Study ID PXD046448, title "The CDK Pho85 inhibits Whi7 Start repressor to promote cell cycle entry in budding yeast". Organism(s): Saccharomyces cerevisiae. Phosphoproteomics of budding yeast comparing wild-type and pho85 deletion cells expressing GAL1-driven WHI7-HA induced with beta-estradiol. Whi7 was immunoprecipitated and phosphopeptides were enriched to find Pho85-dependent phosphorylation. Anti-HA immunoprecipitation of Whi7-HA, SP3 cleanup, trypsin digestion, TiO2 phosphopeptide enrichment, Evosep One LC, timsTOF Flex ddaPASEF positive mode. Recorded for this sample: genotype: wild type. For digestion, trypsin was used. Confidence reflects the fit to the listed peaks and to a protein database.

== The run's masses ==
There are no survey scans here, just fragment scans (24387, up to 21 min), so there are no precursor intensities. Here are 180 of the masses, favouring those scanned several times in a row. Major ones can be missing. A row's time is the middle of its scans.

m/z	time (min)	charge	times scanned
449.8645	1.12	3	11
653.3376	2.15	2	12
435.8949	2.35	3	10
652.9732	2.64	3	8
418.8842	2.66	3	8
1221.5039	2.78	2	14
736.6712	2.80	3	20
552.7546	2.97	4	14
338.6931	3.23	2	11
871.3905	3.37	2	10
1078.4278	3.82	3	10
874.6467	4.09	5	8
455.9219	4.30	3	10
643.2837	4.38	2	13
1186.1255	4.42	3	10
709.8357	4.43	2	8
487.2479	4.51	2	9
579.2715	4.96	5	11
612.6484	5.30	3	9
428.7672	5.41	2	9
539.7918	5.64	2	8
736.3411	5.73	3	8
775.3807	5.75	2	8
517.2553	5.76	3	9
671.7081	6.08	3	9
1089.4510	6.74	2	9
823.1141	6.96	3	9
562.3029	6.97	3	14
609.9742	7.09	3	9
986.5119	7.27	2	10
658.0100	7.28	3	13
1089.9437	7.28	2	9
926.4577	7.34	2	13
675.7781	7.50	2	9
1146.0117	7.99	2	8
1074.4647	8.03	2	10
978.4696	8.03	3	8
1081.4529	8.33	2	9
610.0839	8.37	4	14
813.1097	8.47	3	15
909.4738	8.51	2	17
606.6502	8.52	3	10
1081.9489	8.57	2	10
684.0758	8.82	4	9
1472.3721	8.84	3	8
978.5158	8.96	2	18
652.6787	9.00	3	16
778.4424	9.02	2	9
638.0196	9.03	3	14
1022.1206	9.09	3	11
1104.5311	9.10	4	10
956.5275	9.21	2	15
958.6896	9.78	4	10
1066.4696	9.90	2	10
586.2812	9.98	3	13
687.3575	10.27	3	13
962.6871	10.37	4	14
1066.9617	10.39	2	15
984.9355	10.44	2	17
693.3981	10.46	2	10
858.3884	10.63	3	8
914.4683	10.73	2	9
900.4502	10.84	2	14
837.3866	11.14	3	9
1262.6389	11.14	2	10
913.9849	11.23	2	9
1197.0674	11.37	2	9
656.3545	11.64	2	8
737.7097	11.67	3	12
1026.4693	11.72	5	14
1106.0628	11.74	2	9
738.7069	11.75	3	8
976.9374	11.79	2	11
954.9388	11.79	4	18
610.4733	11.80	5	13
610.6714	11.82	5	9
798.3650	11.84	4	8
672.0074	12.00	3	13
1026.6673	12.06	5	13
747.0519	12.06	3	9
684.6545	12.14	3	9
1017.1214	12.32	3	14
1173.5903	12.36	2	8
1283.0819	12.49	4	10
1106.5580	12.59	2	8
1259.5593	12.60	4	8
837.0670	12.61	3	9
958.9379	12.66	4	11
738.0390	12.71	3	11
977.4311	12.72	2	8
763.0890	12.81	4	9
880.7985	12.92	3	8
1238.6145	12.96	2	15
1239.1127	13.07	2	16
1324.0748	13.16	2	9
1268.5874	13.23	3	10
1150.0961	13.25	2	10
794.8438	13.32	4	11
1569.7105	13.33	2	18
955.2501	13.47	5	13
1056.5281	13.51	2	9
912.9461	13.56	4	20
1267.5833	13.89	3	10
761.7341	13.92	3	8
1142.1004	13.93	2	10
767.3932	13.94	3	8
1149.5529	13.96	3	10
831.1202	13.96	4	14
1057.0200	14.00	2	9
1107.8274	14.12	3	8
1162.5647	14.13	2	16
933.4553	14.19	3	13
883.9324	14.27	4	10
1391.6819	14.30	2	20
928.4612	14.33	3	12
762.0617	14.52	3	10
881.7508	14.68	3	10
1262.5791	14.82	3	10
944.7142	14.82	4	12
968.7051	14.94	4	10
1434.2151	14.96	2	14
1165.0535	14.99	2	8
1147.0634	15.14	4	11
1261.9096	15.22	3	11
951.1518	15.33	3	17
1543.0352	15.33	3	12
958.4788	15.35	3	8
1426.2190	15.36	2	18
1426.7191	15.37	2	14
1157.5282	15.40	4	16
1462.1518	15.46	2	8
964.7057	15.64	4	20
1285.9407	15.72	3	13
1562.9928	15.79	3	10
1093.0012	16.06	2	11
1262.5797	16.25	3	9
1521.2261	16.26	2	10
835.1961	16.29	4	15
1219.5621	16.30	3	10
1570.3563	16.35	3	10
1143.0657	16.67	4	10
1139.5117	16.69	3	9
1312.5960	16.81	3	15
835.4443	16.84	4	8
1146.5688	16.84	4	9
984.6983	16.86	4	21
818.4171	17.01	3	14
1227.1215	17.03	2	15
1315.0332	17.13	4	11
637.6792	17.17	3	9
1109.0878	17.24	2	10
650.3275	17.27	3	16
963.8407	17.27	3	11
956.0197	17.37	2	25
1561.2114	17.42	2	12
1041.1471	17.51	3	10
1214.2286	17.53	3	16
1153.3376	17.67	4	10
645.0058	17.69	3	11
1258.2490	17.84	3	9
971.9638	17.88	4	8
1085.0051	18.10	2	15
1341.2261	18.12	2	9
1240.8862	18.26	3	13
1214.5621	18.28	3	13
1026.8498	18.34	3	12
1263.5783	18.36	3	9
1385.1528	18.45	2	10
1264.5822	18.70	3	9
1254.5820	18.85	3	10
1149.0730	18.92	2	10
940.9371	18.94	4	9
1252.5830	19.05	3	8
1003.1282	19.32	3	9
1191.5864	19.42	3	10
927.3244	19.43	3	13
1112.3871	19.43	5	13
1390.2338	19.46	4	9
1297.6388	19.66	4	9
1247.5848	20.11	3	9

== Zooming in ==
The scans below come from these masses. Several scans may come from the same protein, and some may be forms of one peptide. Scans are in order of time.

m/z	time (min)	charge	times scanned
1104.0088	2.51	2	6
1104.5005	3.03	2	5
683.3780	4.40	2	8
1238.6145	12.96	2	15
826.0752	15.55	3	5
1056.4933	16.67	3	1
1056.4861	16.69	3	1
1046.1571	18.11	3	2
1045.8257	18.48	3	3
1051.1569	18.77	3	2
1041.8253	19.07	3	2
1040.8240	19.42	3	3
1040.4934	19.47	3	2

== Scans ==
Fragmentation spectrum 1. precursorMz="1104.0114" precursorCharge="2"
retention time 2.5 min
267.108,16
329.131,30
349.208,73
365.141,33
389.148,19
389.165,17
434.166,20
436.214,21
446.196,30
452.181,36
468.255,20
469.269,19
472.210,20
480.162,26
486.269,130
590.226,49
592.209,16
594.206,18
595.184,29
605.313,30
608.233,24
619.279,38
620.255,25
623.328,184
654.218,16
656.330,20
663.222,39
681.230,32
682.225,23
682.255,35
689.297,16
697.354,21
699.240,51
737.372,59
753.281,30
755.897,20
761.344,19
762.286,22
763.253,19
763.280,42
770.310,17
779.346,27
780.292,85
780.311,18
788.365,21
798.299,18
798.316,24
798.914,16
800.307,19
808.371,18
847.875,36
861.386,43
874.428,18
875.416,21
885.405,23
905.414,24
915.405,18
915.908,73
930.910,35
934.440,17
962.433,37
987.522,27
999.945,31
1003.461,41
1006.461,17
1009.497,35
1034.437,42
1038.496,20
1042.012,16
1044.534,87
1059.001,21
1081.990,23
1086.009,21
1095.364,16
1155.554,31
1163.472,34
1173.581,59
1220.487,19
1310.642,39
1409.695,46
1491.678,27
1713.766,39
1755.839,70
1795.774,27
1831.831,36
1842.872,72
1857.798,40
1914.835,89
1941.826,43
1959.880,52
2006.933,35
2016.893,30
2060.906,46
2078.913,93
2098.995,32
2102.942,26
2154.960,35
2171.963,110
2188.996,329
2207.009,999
Peak labels: 349.208 -> y3+, 486.269 -> y4+, 623.328 -> y5+, 737.372 -> y6+, 874.428 -> y7+, 987.522 -> y8+, 1044.534 -> y9+, 1173.581 -> y10+, 1310.642 -> y11+, 1409.695 -> y12+, 1755.839 -> y15+, 1842.872 -> y16+, 1003.461 -> y17++, 365.141 -> b3+, 452.181 -> b4+, 699.240 -> b6+, 798.316 -> b7+, 1034.437 -> b9+, 1163.472 -> b10+, 1220.487 -> b11+, 861.386 -> b15++, 1959.880 -> b17+, 2060.906 -> b18+, 468.255 -> y4-H2O+, 605.313 -> y5-H2O+, 1155.554 -> y10-H2O+, 434.166 -> b4-H2O+, 594.206 -> b5-H2O+, 595.184 -> b5-NH3+, 681.230 -> b6-H2O+, 682.225 -> b6-NH3+, 780.292 -> b7-H2O+, 1941.826 -> b17-H2O+, 2207.009 -> precursor+
Interpretation: NSYSC(cam)SVVHEGLHNHHTTK, 0.99

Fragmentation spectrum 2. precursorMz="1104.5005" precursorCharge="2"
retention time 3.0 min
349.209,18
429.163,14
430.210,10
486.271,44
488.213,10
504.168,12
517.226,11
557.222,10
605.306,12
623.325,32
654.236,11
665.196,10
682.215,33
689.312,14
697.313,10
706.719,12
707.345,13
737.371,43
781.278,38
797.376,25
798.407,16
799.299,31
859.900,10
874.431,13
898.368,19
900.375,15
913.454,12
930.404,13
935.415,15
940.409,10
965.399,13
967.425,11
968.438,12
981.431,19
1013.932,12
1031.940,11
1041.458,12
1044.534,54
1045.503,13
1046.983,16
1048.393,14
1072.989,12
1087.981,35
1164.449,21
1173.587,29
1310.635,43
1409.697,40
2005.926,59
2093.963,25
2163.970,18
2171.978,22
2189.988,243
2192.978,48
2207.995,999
Against scan 1, this peptide measures about 0.98 Da heavier. Shared peaks include that scan's y4+, y5+, y6+, y7+, y9+, y10+, y11+ and y12+. Moved by the same mass: scan 1's b7+ to 799.299, b10+ to 1164.449.
Peak labels: 349.209 -> y3+, 486.271 -> y4+, 623.325 -> y5+, 737.371 -> y6+, 874.431 -> y7+, 1044.534 -> y9+, 1173.587 -> y10+, 1310.635 -> y11+, 1409.697 -> y12+, 798.407 -> y14++, 2005.926 -> y17+, 1046.983 -> y18++, 799.299 -> b7+, 898.368 -> b8+, 1164.449 -> b10+, 930.404 -> b16++, 605.306 -> y5-H2O+, 682.215 -> b6-H2O+, 781.278 -> b7-H2O+, 2207.995 -> precursor+
Interpretation: N(deam)SYSC(cam)SVVHEGLHNHHTTK, 0.99

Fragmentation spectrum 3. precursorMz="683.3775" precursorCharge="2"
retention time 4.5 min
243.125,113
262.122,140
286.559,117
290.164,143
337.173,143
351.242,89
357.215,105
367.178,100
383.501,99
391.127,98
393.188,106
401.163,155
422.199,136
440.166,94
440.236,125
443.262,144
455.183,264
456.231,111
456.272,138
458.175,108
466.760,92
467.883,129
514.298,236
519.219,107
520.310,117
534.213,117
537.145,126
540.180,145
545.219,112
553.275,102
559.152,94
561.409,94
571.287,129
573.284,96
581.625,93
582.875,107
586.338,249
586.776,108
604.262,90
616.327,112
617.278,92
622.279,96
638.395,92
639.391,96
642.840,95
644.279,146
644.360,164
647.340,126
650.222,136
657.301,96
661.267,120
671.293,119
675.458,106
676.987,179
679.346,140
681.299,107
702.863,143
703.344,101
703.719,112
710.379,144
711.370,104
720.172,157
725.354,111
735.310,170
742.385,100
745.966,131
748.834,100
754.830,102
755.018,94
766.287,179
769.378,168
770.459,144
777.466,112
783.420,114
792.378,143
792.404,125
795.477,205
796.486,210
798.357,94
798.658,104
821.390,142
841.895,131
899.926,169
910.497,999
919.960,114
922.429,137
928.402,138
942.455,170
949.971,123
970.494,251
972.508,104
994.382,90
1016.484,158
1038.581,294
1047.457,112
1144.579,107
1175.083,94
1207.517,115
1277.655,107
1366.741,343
Peak labels: 514.298 -> y4+, 795.477 -> y7+, 910.497 -> y8+, 1038.581 -> y9+, 571.287 -> b5+, 777.466 -> y7-H2O+, 553.275 -> b5-H2O+, 796.486 -> y7+ iso1
Interpretation: VNNKDLPAPIER, 0.90

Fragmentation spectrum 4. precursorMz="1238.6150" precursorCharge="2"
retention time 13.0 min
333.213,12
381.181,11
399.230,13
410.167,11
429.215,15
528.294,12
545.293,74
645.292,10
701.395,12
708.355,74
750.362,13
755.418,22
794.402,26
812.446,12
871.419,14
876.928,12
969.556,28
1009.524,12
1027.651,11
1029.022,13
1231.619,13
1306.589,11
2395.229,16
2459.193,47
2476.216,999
Peak labels: 399.230 -> b3+, 755.418 -> b6+, 2476.216 -> precursor+
Interpretation: RLEWVAYISNGGGSTYYPDTVK, 0.50; else PM(ox)ALVASHERTMASLKEFGDNR, 0.10
More than one sequence is compatible with the scan.

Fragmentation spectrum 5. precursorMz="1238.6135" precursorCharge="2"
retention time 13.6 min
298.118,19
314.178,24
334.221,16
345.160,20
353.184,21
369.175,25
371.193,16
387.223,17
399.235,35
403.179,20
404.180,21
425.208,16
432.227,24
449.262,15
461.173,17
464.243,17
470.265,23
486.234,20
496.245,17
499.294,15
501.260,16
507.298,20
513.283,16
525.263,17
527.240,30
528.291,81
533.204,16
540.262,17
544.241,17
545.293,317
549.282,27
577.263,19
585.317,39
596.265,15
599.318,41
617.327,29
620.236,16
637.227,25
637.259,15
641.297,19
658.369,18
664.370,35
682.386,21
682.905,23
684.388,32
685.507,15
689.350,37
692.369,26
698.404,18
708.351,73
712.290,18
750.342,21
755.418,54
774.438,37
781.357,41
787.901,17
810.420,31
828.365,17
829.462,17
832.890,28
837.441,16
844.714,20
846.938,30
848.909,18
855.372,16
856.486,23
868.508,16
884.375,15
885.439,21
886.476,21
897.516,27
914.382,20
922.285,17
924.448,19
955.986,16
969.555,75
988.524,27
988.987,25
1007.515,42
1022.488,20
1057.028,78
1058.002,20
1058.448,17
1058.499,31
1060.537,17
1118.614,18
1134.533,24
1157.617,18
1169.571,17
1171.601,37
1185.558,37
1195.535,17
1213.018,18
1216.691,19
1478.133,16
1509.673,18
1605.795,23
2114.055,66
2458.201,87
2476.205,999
Peak labels: 885.439 -> y7+, 399.235 -> b3+, 585.317 -> b4+, 684.388 -> b5+, 755.418 -> b6+, 1118.614 -> b9+
Interpretation: RLEWVAYISNGGGSTYYPDTVK, 0.90

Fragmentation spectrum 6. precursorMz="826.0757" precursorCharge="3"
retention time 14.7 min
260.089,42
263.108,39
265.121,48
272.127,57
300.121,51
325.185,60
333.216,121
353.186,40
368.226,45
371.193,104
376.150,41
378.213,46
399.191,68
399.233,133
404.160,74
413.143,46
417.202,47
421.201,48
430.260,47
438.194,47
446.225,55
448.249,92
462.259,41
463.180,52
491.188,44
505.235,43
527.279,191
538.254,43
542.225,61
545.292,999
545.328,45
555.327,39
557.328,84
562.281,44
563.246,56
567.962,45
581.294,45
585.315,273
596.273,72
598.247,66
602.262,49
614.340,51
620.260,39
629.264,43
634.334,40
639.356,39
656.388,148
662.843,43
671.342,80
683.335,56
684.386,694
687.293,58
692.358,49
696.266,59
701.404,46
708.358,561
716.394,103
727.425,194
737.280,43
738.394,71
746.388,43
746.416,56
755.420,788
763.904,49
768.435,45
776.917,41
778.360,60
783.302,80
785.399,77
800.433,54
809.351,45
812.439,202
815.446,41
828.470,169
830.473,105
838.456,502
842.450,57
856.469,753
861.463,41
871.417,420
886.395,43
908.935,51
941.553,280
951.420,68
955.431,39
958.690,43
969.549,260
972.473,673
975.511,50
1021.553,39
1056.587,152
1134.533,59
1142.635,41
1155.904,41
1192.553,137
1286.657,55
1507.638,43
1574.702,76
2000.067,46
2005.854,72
Same neutral mass as scan 5, at another charge. The peaks in common include scan 5's b3+, b4+, b5+ and b6+.
Peak labels: 462.259 -> y4+, 399.233 -> b3+, 585.315 -> b4+, 684.386 -> b5+, 755.420 -> b6+, 378.213 -> b6++, 738.394 -> b6-NH3+, 656.388 -> a5+, 727.425 -> a6+
Interpretation: RLEWVAYISNGGGSTYYPDTVK, 0.60

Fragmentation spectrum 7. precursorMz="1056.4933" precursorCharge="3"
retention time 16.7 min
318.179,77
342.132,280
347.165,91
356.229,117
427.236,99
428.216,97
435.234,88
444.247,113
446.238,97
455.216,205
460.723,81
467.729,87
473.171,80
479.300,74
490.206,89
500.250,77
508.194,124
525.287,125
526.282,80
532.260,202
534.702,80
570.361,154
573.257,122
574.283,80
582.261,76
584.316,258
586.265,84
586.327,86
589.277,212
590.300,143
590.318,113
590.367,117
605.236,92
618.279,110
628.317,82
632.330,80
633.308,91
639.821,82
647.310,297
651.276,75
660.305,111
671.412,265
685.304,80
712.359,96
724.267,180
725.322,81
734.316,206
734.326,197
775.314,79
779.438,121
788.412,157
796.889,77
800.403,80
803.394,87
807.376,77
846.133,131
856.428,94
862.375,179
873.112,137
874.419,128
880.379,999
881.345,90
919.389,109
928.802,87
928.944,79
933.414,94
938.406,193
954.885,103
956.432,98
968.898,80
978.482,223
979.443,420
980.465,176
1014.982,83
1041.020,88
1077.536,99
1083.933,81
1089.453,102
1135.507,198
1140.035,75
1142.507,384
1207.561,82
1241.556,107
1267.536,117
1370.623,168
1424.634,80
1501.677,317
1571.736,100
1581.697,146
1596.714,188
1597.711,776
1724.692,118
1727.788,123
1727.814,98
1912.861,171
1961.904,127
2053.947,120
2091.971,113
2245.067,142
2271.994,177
Peak labels: 318.179 -> y3+, 880.379 -> y7+, 979.443 -> y8+, 1142.507 -> y9+, 1370.623 -> y11+, 1596.714 -> y13+, 1727.788 -> y14+, 356.229 -> b3+, 570.361 -> b5+, 671.412 -> b6+, 978.482 -> b8+, 1077.536 -> b9+, 647.310 -> b11++, 1571.736 -> b13+, 1912.861 -> b16+, 734.316 -> y6-NH3+, 862.375 -> y7-H2O+, 342.132 -> int. PED, 455.216 -> int. PEDI, 473.171 -> int. MPED, 618.279 -> int. PEDIY
Interpretation: KQVTLTC(cam)M(ox)VTDFMPEDIYVEW(diox)TNNGK, 0.85

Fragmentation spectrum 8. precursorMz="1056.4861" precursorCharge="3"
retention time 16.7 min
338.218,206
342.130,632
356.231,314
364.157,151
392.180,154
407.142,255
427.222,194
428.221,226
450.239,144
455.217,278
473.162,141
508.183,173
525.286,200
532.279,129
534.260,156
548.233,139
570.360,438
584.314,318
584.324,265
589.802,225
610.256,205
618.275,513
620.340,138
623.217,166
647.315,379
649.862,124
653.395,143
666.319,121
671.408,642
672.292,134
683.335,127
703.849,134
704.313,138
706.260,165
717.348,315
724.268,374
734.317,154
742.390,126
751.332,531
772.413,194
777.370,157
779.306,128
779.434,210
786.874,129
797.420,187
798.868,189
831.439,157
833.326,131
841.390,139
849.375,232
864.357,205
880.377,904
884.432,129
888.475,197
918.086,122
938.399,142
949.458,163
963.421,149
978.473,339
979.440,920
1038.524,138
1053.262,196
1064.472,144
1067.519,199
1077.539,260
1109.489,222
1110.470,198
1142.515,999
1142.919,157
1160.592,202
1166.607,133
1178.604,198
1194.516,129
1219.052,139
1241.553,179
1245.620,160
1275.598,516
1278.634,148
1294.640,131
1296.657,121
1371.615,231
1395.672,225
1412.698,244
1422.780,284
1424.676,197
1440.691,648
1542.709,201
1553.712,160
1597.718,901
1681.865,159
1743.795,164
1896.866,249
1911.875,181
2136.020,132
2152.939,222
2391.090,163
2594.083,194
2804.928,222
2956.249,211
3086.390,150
Same precursor as scan 7 and at about the same time. Recurring here: that scan's b5+, b6+, b8+, b9+, b11++, y7+, y8+ and y9+.
Peak labels: 751.332 -> y6+, 880.377 -> y7+, 979.440 -> y8+, 1142.515 -> y9+, 798.868 -> y13++, 356.231 -> b3+, 570.360 -> b5+, 671.408 -> b6+, 831.439 -> b7+, 978.473 -> b8+, 1077.539 -> b9+, 1178.604 -> b10+, 589.802 -> b10++, 647.315 -> b11++, 1440.691 -> b12+, 734.317 -> y6-NH3+, 338.218 -> b3-H2O+, 653.395 -> b6-H2O+, 1160.592 -> b10-H2O+, 1275.598 -> b11-H2O+, 1553.712 -> b13-H2O+, 777.370 -> b13-H2O++, 1412.698 -> a12+, 342.130 -> int. PED, 392.180 -> int. DIY, 407.142 -> int. C(cam)M(ox)V, 455.217 -> int. PEDI, 548.233 -> int. VEW(diox)T, 618.275 -> int. PEDIY, 717.348 -> int. PEDIYV
Interpretation: KQVTLTC(cam)M(ox)VTDFMPEDIYVEW(diox)TNNGK, 0.65

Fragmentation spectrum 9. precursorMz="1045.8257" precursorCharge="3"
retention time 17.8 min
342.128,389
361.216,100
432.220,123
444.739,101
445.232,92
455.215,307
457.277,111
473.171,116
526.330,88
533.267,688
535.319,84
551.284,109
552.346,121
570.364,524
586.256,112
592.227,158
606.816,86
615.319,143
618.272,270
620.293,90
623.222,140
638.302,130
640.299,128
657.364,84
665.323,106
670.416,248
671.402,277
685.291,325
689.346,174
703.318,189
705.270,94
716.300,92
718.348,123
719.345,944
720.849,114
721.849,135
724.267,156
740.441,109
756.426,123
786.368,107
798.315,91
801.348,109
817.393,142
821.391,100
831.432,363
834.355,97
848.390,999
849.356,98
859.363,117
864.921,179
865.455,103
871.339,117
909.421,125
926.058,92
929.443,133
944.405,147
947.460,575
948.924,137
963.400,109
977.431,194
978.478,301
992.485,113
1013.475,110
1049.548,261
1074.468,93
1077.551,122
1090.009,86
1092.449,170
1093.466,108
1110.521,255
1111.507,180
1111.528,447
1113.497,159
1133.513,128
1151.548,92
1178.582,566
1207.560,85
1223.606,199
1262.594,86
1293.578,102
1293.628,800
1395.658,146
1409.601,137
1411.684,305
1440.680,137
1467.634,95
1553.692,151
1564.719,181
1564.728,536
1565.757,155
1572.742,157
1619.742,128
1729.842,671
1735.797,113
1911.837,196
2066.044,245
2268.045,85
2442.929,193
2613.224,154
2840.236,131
Relative to scan 7, the neutral mass is about 32.00 Da lighter. Recurring here: that scan's b5+, b6+, b8+ and b9+. Shifted by that mass: scan 7's y7+ to 848.390, y8+ to 947.460, y9+ to 1110.521, y13+ to 1564.728.
Peak labels: 432.220 -> y4+, 533.267 -> y5+, 719.345 -> y6+, 848.390 -> y7+, 947.460 -> y8+, 1110.521 -> y9+, 1223.606 -> y10+, 1564.728 -> y13+, 457.277 -> b4+, 570.364 -> b5+, 671.402 -> b6+, 831.432 -> b7+, 978.478 -> b8+, 1077.551 -> b9+, 1178.582 -> b10+, 1293.628 -> b11+, 1440.680 -> b12+, 720.849 -> b12++, 786.368 -> b13++, 1013.475 -> b17++, 929.443 -> y8-H2O+, 552.346 -> b5-H2O+, 638.302 -> b11-H2O++, 1553.692 -> b13-H2O+, 1293.578 -> b21-NH3++, 1049.548 -> a9+, 342.128 -> int. PED, 455.215 -> int. PEDI, 473.171 -> int. MPED
Interpretation: KQVTLTC(cam)M(ox)VTDFMPEDIYVEWTNNGK, 0.99

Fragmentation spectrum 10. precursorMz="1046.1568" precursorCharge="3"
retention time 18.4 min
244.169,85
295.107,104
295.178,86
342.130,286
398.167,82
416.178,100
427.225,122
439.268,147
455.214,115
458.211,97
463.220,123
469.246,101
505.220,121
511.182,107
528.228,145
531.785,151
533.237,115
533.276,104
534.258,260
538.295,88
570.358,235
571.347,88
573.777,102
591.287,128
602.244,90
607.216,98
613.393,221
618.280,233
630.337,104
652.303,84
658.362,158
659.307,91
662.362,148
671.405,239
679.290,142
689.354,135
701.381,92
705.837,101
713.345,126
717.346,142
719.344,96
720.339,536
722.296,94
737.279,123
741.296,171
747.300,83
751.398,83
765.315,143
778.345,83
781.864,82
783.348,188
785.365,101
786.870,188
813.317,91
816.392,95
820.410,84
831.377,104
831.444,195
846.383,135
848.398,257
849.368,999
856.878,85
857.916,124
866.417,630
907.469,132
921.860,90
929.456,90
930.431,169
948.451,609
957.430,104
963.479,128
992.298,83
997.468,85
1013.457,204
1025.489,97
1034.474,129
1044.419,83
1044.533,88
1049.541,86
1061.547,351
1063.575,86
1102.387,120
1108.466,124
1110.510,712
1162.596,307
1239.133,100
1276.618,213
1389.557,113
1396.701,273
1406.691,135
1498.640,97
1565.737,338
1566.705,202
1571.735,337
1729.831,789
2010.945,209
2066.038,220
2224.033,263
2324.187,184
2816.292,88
Compared with scan 9, this peptide measures about 0.99 Da heavier. Recurring here: that scan's b5+, b6+, b7+ and b17++. Moved by the same mass: that scan's y5+ to 534.258, y6+ to 720.339, y7+ to 849.368, y8+ to 948.451, y13+ to 1565.737.
Peak labels: 534.258 -> y5+, 720.339 -> y6+, 849.368 -> y7+, 948.451 -> y8+, 1565.737 -> y13+, 783.348 -> y13++, 856.878 -> y14++, 570.358 -> b5+, 671.405 -> b6+, 831.444 -> b7+, 1061.547 -> b9+, 1162.596 -> b10+, 1571.735 -> b13+, 1013.457 -> b17++, 416.178 -> y4-NH3+, 831.377 -> y7-H2O+, 930.431 -> y8-H2O+, 2816.292 -> y24-CH4SO+, 439.268 -> b4-H2O+, 1044.533 -> b9-NH3+, 1406.691 -> b12-H2O+, 342.130 -> int. PED, 455.214 -> int. PEDI, 463.220 -> int. VTDF, 511.182 -> int. TDFM(ox), 618.280 -> int. PEDIY, 717.346 -> int. PEDIYV
Interpretation: KQVTLTC(cam)MVTDFM(ox)PEDIYVEWTNN(deam)GK, 0.80; else KQVTLTC(cam)MVTDFM(ox)PEDIYVEWTN(deam)NGK, 0.10
Localization is not certain.

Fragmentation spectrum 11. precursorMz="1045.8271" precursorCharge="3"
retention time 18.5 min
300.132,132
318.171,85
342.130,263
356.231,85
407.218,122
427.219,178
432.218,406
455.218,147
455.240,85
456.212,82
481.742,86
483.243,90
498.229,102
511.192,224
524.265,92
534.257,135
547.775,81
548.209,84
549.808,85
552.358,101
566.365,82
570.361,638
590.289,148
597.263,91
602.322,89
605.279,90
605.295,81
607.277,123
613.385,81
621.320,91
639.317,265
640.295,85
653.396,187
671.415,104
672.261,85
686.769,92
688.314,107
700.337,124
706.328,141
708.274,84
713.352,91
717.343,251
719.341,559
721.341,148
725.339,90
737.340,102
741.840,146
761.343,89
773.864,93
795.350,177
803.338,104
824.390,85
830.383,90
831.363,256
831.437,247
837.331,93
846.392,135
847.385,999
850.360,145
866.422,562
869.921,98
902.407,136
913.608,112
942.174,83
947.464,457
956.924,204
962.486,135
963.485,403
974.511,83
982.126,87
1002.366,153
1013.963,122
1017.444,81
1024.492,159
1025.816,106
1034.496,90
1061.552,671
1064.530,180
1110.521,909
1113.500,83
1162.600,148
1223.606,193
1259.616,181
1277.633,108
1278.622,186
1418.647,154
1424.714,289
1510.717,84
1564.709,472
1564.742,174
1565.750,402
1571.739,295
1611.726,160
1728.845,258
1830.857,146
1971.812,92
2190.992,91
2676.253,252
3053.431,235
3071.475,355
Same precursor as scan 9. A modification may sit on another residue here, which would move the fragments between the two sites. The peaks in common include that scan's b6+, b7+, y4+, y6+, y8+, y9+, y10+ and y13+.
Peak labels: 432.218 -> y4+, 719.341 -> y6+, 947.464 -> y8+, 1110.521 -> y9+, 1223.606 -> y10+, 1564.742 -> y13+, 356.231 -> b3+, 570.361 -> b5+, 671.415 -> b6+, 831.437 -> b7+, 962.486 -> b8+, 481.742 -> b8++, 1061.552 -> b9+, 1162.600 -> b10+, 1277.633 -> b11+, 639.317 -> b11++, 1424.714 -> b12+, 1571.739 -> b13+, 956.924 -> b16++, 830.383 -> y7-H2O+, 831.363 -> y7-NH3+, 725.339 -> y12-H2O++, 773.864 -> y13-H2O++, 847.385 -> y14-H2O++, 552.358 -> b5-H2O+, 653.396 -> b6-H2O+, 407.218 -> b7-H2O++, 1259.616 -> b11-H2O+, 1024.492 -> precursor-CH4SO+++, 342.130 -> int. PED, 455.218 -> int. PEDI, 717.343 -> int. PEDIYV
Interpretation: KQVTLTC(cam)MVTDFM(ox)PEDIYVEWTNNGK, 0.99

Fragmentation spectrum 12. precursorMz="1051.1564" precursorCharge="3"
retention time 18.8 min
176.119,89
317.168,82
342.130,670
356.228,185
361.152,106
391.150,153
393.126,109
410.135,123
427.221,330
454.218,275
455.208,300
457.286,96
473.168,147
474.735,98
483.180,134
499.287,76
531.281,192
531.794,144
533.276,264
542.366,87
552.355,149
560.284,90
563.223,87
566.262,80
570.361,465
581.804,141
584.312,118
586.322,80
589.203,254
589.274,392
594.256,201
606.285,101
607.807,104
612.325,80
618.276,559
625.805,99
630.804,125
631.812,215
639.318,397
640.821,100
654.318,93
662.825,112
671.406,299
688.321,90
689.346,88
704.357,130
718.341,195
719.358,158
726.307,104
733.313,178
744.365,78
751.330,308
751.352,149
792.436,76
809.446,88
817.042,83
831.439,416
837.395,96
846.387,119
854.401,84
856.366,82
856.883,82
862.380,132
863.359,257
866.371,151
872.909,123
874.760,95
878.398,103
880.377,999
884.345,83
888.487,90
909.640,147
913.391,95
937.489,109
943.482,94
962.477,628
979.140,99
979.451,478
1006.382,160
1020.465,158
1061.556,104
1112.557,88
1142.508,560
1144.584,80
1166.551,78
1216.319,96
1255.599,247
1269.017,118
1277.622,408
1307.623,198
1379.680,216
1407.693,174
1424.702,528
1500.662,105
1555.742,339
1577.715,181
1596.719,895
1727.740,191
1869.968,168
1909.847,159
Against scan 7, the neutral mass is about 16.01 Da lighter. Shared peaks include that scan's b3+, b5+, b6+, y7+, y8+, y9+ and y13+. Shifted by that mass, divided by the ion's charge: that scan's b8+ to 962.477, b11++ to 639.318, b13+ to 1555.742.
Peak labels: 533.276 -> y5+, 751.330 -> y6+, 880.377 -> y7+, 979.451 -> y8+, 1142.508 -> y9+, 1255.599 -> y10+, 1596.719 -> y13+, 1727.740 -> y14+, 356.228 -> b3+, 570.361 -> b5+, 671.406 -> b6+, 831.439 -> b7+, 962.477 -> b8+, 1061.556 -> b9+, 531.281 -> b9++, 581.804 -> b10++, 1277.622 -> b11+, 639.318 -> b11++, 1424.702 -> b12+, 1555.742 -> b13+, 733.313 -> y6-H2O+, 862.380 -> y7-H2O+, 863.359 -> y7-NH3+, 552.355 -> b5-H2O+, 1144.584 -> b10-H2O+, 630.804 -> b11-NH3++, 1407.693 -> b12-NH3+, 542.366 -> a5+, 342.130 -> int. PED, 391.150 -> int. C(cam)MV, 393.126 -> int. TC(cam)M, 473.168 -> int. MPED, 618.276 -> int. PEDIY
Interpretation: KQVTLTC(cam)MVTDFMPEDIYVEW(diox)TNNGK, 0.90

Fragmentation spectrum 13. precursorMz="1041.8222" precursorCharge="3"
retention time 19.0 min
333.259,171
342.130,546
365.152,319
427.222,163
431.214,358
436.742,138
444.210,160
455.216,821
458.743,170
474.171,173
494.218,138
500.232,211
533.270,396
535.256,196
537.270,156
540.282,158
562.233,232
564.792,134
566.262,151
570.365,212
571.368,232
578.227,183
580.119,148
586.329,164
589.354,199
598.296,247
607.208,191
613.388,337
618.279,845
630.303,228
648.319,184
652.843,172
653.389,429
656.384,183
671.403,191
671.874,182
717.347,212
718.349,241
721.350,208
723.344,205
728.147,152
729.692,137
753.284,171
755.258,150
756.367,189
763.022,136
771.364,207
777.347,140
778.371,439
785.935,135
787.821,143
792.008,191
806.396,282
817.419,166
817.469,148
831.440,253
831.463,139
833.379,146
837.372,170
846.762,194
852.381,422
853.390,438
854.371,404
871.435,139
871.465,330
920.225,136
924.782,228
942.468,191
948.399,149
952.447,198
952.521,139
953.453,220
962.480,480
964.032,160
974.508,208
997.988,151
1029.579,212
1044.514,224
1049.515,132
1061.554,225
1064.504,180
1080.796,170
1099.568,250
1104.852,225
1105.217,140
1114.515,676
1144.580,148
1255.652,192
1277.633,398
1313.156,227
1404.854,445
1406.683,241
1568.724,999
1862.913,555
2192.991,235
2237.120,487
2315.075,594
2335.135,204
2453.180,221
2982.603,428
Peak labels: 533.270 -> y5+, 723.344 -> y6+, 852.381 -> y7+, 1114.515 -> y9+, 1568.724 -> y13+, 570.365 -> b5+, 671.403 -> b6+, 831.440 -> b7+, 962.480 -> b8+, 1061.554 -> b9+, 1277.633 -> b11+, 778.371 -> b13++, 653.389 -> b6-H2O+, 1044.514 -> b9-NH3+, 1144.580 -> b10-H2O+, 630.303 -> b11-H2O++, 1406.683 -> b12-H2O+, 342.130 -> int. PED, 455.216 -> int. PEDI, 618.279 -> int. PEDIY, 717.347 -> int. PEDIYV, 853.390 -> y7+ iso1
Interpretation: KQVTLTC(cam)MVTDFMPEDIYVEW(kyn)TNNGK, 0.40

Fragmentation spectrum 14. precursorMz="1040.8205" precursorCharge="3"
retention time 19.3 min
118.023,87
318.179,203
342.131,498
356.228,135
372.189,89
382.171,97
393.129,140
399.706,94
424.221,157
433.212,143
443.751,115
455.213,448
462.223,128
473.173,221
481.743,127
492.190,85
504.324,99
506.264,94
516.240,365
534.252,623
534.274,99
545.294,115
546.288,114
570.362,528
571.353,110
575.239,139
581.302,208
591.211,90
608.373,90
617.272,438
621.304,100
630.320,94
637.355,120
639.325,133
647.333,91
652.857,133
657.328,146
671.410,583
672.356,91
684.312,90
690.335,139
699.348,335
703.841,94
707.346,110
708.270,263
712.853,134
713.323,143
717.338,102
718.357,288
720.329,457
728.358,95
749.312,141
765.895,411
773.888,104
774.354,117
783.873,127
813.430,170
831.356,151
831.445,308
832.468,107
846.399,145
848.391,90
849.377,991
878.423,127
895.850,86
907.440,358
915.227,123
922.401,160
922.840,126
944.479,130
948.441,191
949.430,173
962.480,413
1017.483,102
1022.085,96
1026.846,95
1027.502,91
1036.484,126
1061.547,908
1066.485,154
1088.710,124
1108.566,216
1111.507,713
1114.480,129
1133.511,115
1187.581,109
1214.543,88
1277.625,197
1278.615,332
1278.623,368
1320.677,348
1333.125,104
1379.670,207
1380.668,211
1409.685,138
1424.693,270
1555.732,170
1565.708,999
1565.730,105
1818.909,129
Against scan 9, this peptide measures about 15.02 Da lighter. Recurring here: scan 9's b5+, b6+ and b7+.
Peak labels: 318.179 -> y3+, 433.212 -> y4+, 534.252 -> y5+, 720.329 -> y6+, 849.377 -> y7+, 948.441 -> y8+, 1111.507 -> y9+, 1565.708 -> y13+, 922.401 -> y15++, 356.228 -> b3+, 570.362 -> b5+, 671.410 -> b6+, 831.445 -> b7+, 962.480 -> b8+, 481.743 -> b8++, 1061.547 -> b9+, 1277.625 -> b11+, 639.325 -> b11++, 1424.693 -> b12+, 712.853 -> b12++, 1555.732 -> b13+, 516.240 -> y5-H2O+, 831.356 -> y7-H2O+, 774.354 -> y13-H2O++, 813.430 -> b7-H2O+, 944.479 -> b8-H2O+, 630.320 -> b11-H2O++, 703.841 -> b12-H2O++, 342.131 -> int. PED, 393.129 -> int. TC(cam)M, 455.213 -> int. PEDI, 473.173 -> int. MPED
Interpretation: KQVTLTC(cam)MVTDFMPEDIYVEWTN(deam)NGK, 0.85; else KQVTLTC(cam)MVTDFMPEDIYVEWTNN(deam)GK, 0.10
Localization is not certain.

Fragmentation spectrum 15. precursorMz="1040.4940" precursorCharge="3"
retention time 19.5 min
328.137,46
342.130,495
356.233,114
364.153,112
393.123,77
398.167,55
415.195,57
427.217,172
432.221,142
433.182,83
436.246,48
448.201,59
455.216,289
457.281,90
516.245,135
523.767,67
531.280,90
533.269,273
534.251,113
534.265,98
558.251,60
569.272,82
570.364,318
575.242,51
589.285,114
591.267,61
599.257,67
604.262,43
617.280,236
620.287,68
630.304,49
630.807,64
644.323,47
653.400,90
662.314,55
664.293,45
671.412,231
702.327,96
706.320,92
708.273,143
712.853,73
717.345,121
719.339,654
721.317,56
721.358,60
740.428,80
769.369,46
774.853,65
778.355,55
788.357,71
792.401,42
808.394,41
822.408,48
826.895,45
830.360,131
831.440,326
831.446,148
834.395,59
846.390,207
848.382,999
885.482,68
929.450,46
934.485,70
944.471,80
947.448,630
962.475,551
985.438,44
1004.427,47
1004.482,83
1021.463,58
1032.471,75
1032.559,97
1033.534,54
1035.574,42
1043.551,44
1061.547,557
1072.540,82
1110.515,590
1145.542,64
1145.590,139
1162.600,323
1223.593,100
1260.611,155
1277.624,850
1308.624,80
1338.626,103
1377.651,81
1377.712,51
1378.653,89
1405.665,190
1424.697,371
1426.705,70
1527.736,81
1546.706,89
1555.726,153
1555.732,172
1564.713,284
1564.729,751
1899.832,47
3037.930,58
Compared with scan 14, this peptide measures about 0.98 Da lighter. Shared peaks include that scan's b6+, b7+, b8+, b9+, b11+, b12+, b12++ and b13+. Moved by the same mass: scan 14's y5+ to 533.269, y6+ to 719.339, y7+ to 848.382, y8+ to 947.448, y9+ to 1110.515.
Peak labels: 432.221 -> y4+, 533.269 -> y5+, 719.339 -> y6+, 848.382 -> y7+, 947.448 -> y8+, 1110.515 -> y9+, 1223.593 -> y10+, 1338.626 -> y11+, 1564.729 -> y13+, 356.233 -> b3+, 457.281 -> b4+, 570.364 -> b5+, 671.412 -> b6+, 831.440 -> b7+, 962.475 -> b8+, 1061.547 -> b9+, 531.280 -> b9++, 1162.600 -> b10+, 1277.624 -> b11+, 1424.697 -> b12+, 712.853 -> b12++, 1555.732 -> b13+, 778.355 -> b13++, 826.895 -> b14++, 415.195 -> y4-NH3+, 516.245 -> y5-NH3+, 702.327 -> y6-NH3+, 929.450 -> y8-H2O+, 1546.706 -> y13-H2O+, 1021.463 -> y17-NH3++, 653.400 -> b6-H2O+, 944.471 -> b8-H2O+, 1043.551 -> b9-H2O+, 1145.590 -> b10-NH3+, 1260.611 -> b11-NH3+, 630.304 -> b11-H2O++, 630.807 -> b11-NH3++, 769.369 -> b13-H2O++, 934.485 -> a8+, 1527.736 -> a13+, 342.130 -> int. PED, 364.153 -> int. TDF, 455.216 -> int. PEDI, 717.345 -> int. PEDIYV
Interpretation: KQVTLTC(cam)MVTDFMPEDIYVEWTNNGK, 0.99

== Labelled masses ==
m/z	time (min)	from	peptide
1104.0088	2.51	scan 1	NSYSC(cam)SVVHEGLHNHHTTK
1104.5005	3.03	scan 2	N(deam)SYSC(cam)SVVHEGLHNHHTTK
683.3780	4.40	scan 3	VNNKDLPAPIER
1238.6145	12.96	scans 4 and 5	RLEWVAYISNGGGSTYYPDTVK
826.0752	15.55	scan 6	RLEWVAYISNGGGSTYYPDTVK (uncertain)
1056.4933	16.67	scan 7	KQVTLTC(cam)M(ox)VTDFMPEDIYVEW(diox)TNNGK
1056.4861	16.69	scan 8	KQVTLTC(cam)M(ox)VTDFMPEDIYVEW(diox)TNNGK (uncertain)
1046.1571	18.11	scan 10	KQVTLTC(cam)MVTDFM(ox)PEDIYVEWTNN(deam)GK (site uncertain)
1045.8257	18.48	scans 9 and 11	KQVTLTC(cam)M(ox)VTDFMPEDIYVEWTNNGK
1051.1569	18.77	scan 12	KQVTLTC(cam)MVTDFMPEDIYVEW(diox)TNNGK
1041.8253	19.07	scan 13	KQVTLTC(cam)MVTDFMPEDIYVEW(kyn)TNNGK (only a guess)
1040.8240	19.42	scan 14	KQVTLTC(cam)MVTDFMPEDIYVEWTN(deam)NGK (site uncertain)
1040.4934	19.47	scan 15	KQVTLTC(cam)MVTDFMPEDIYVEWTNNGK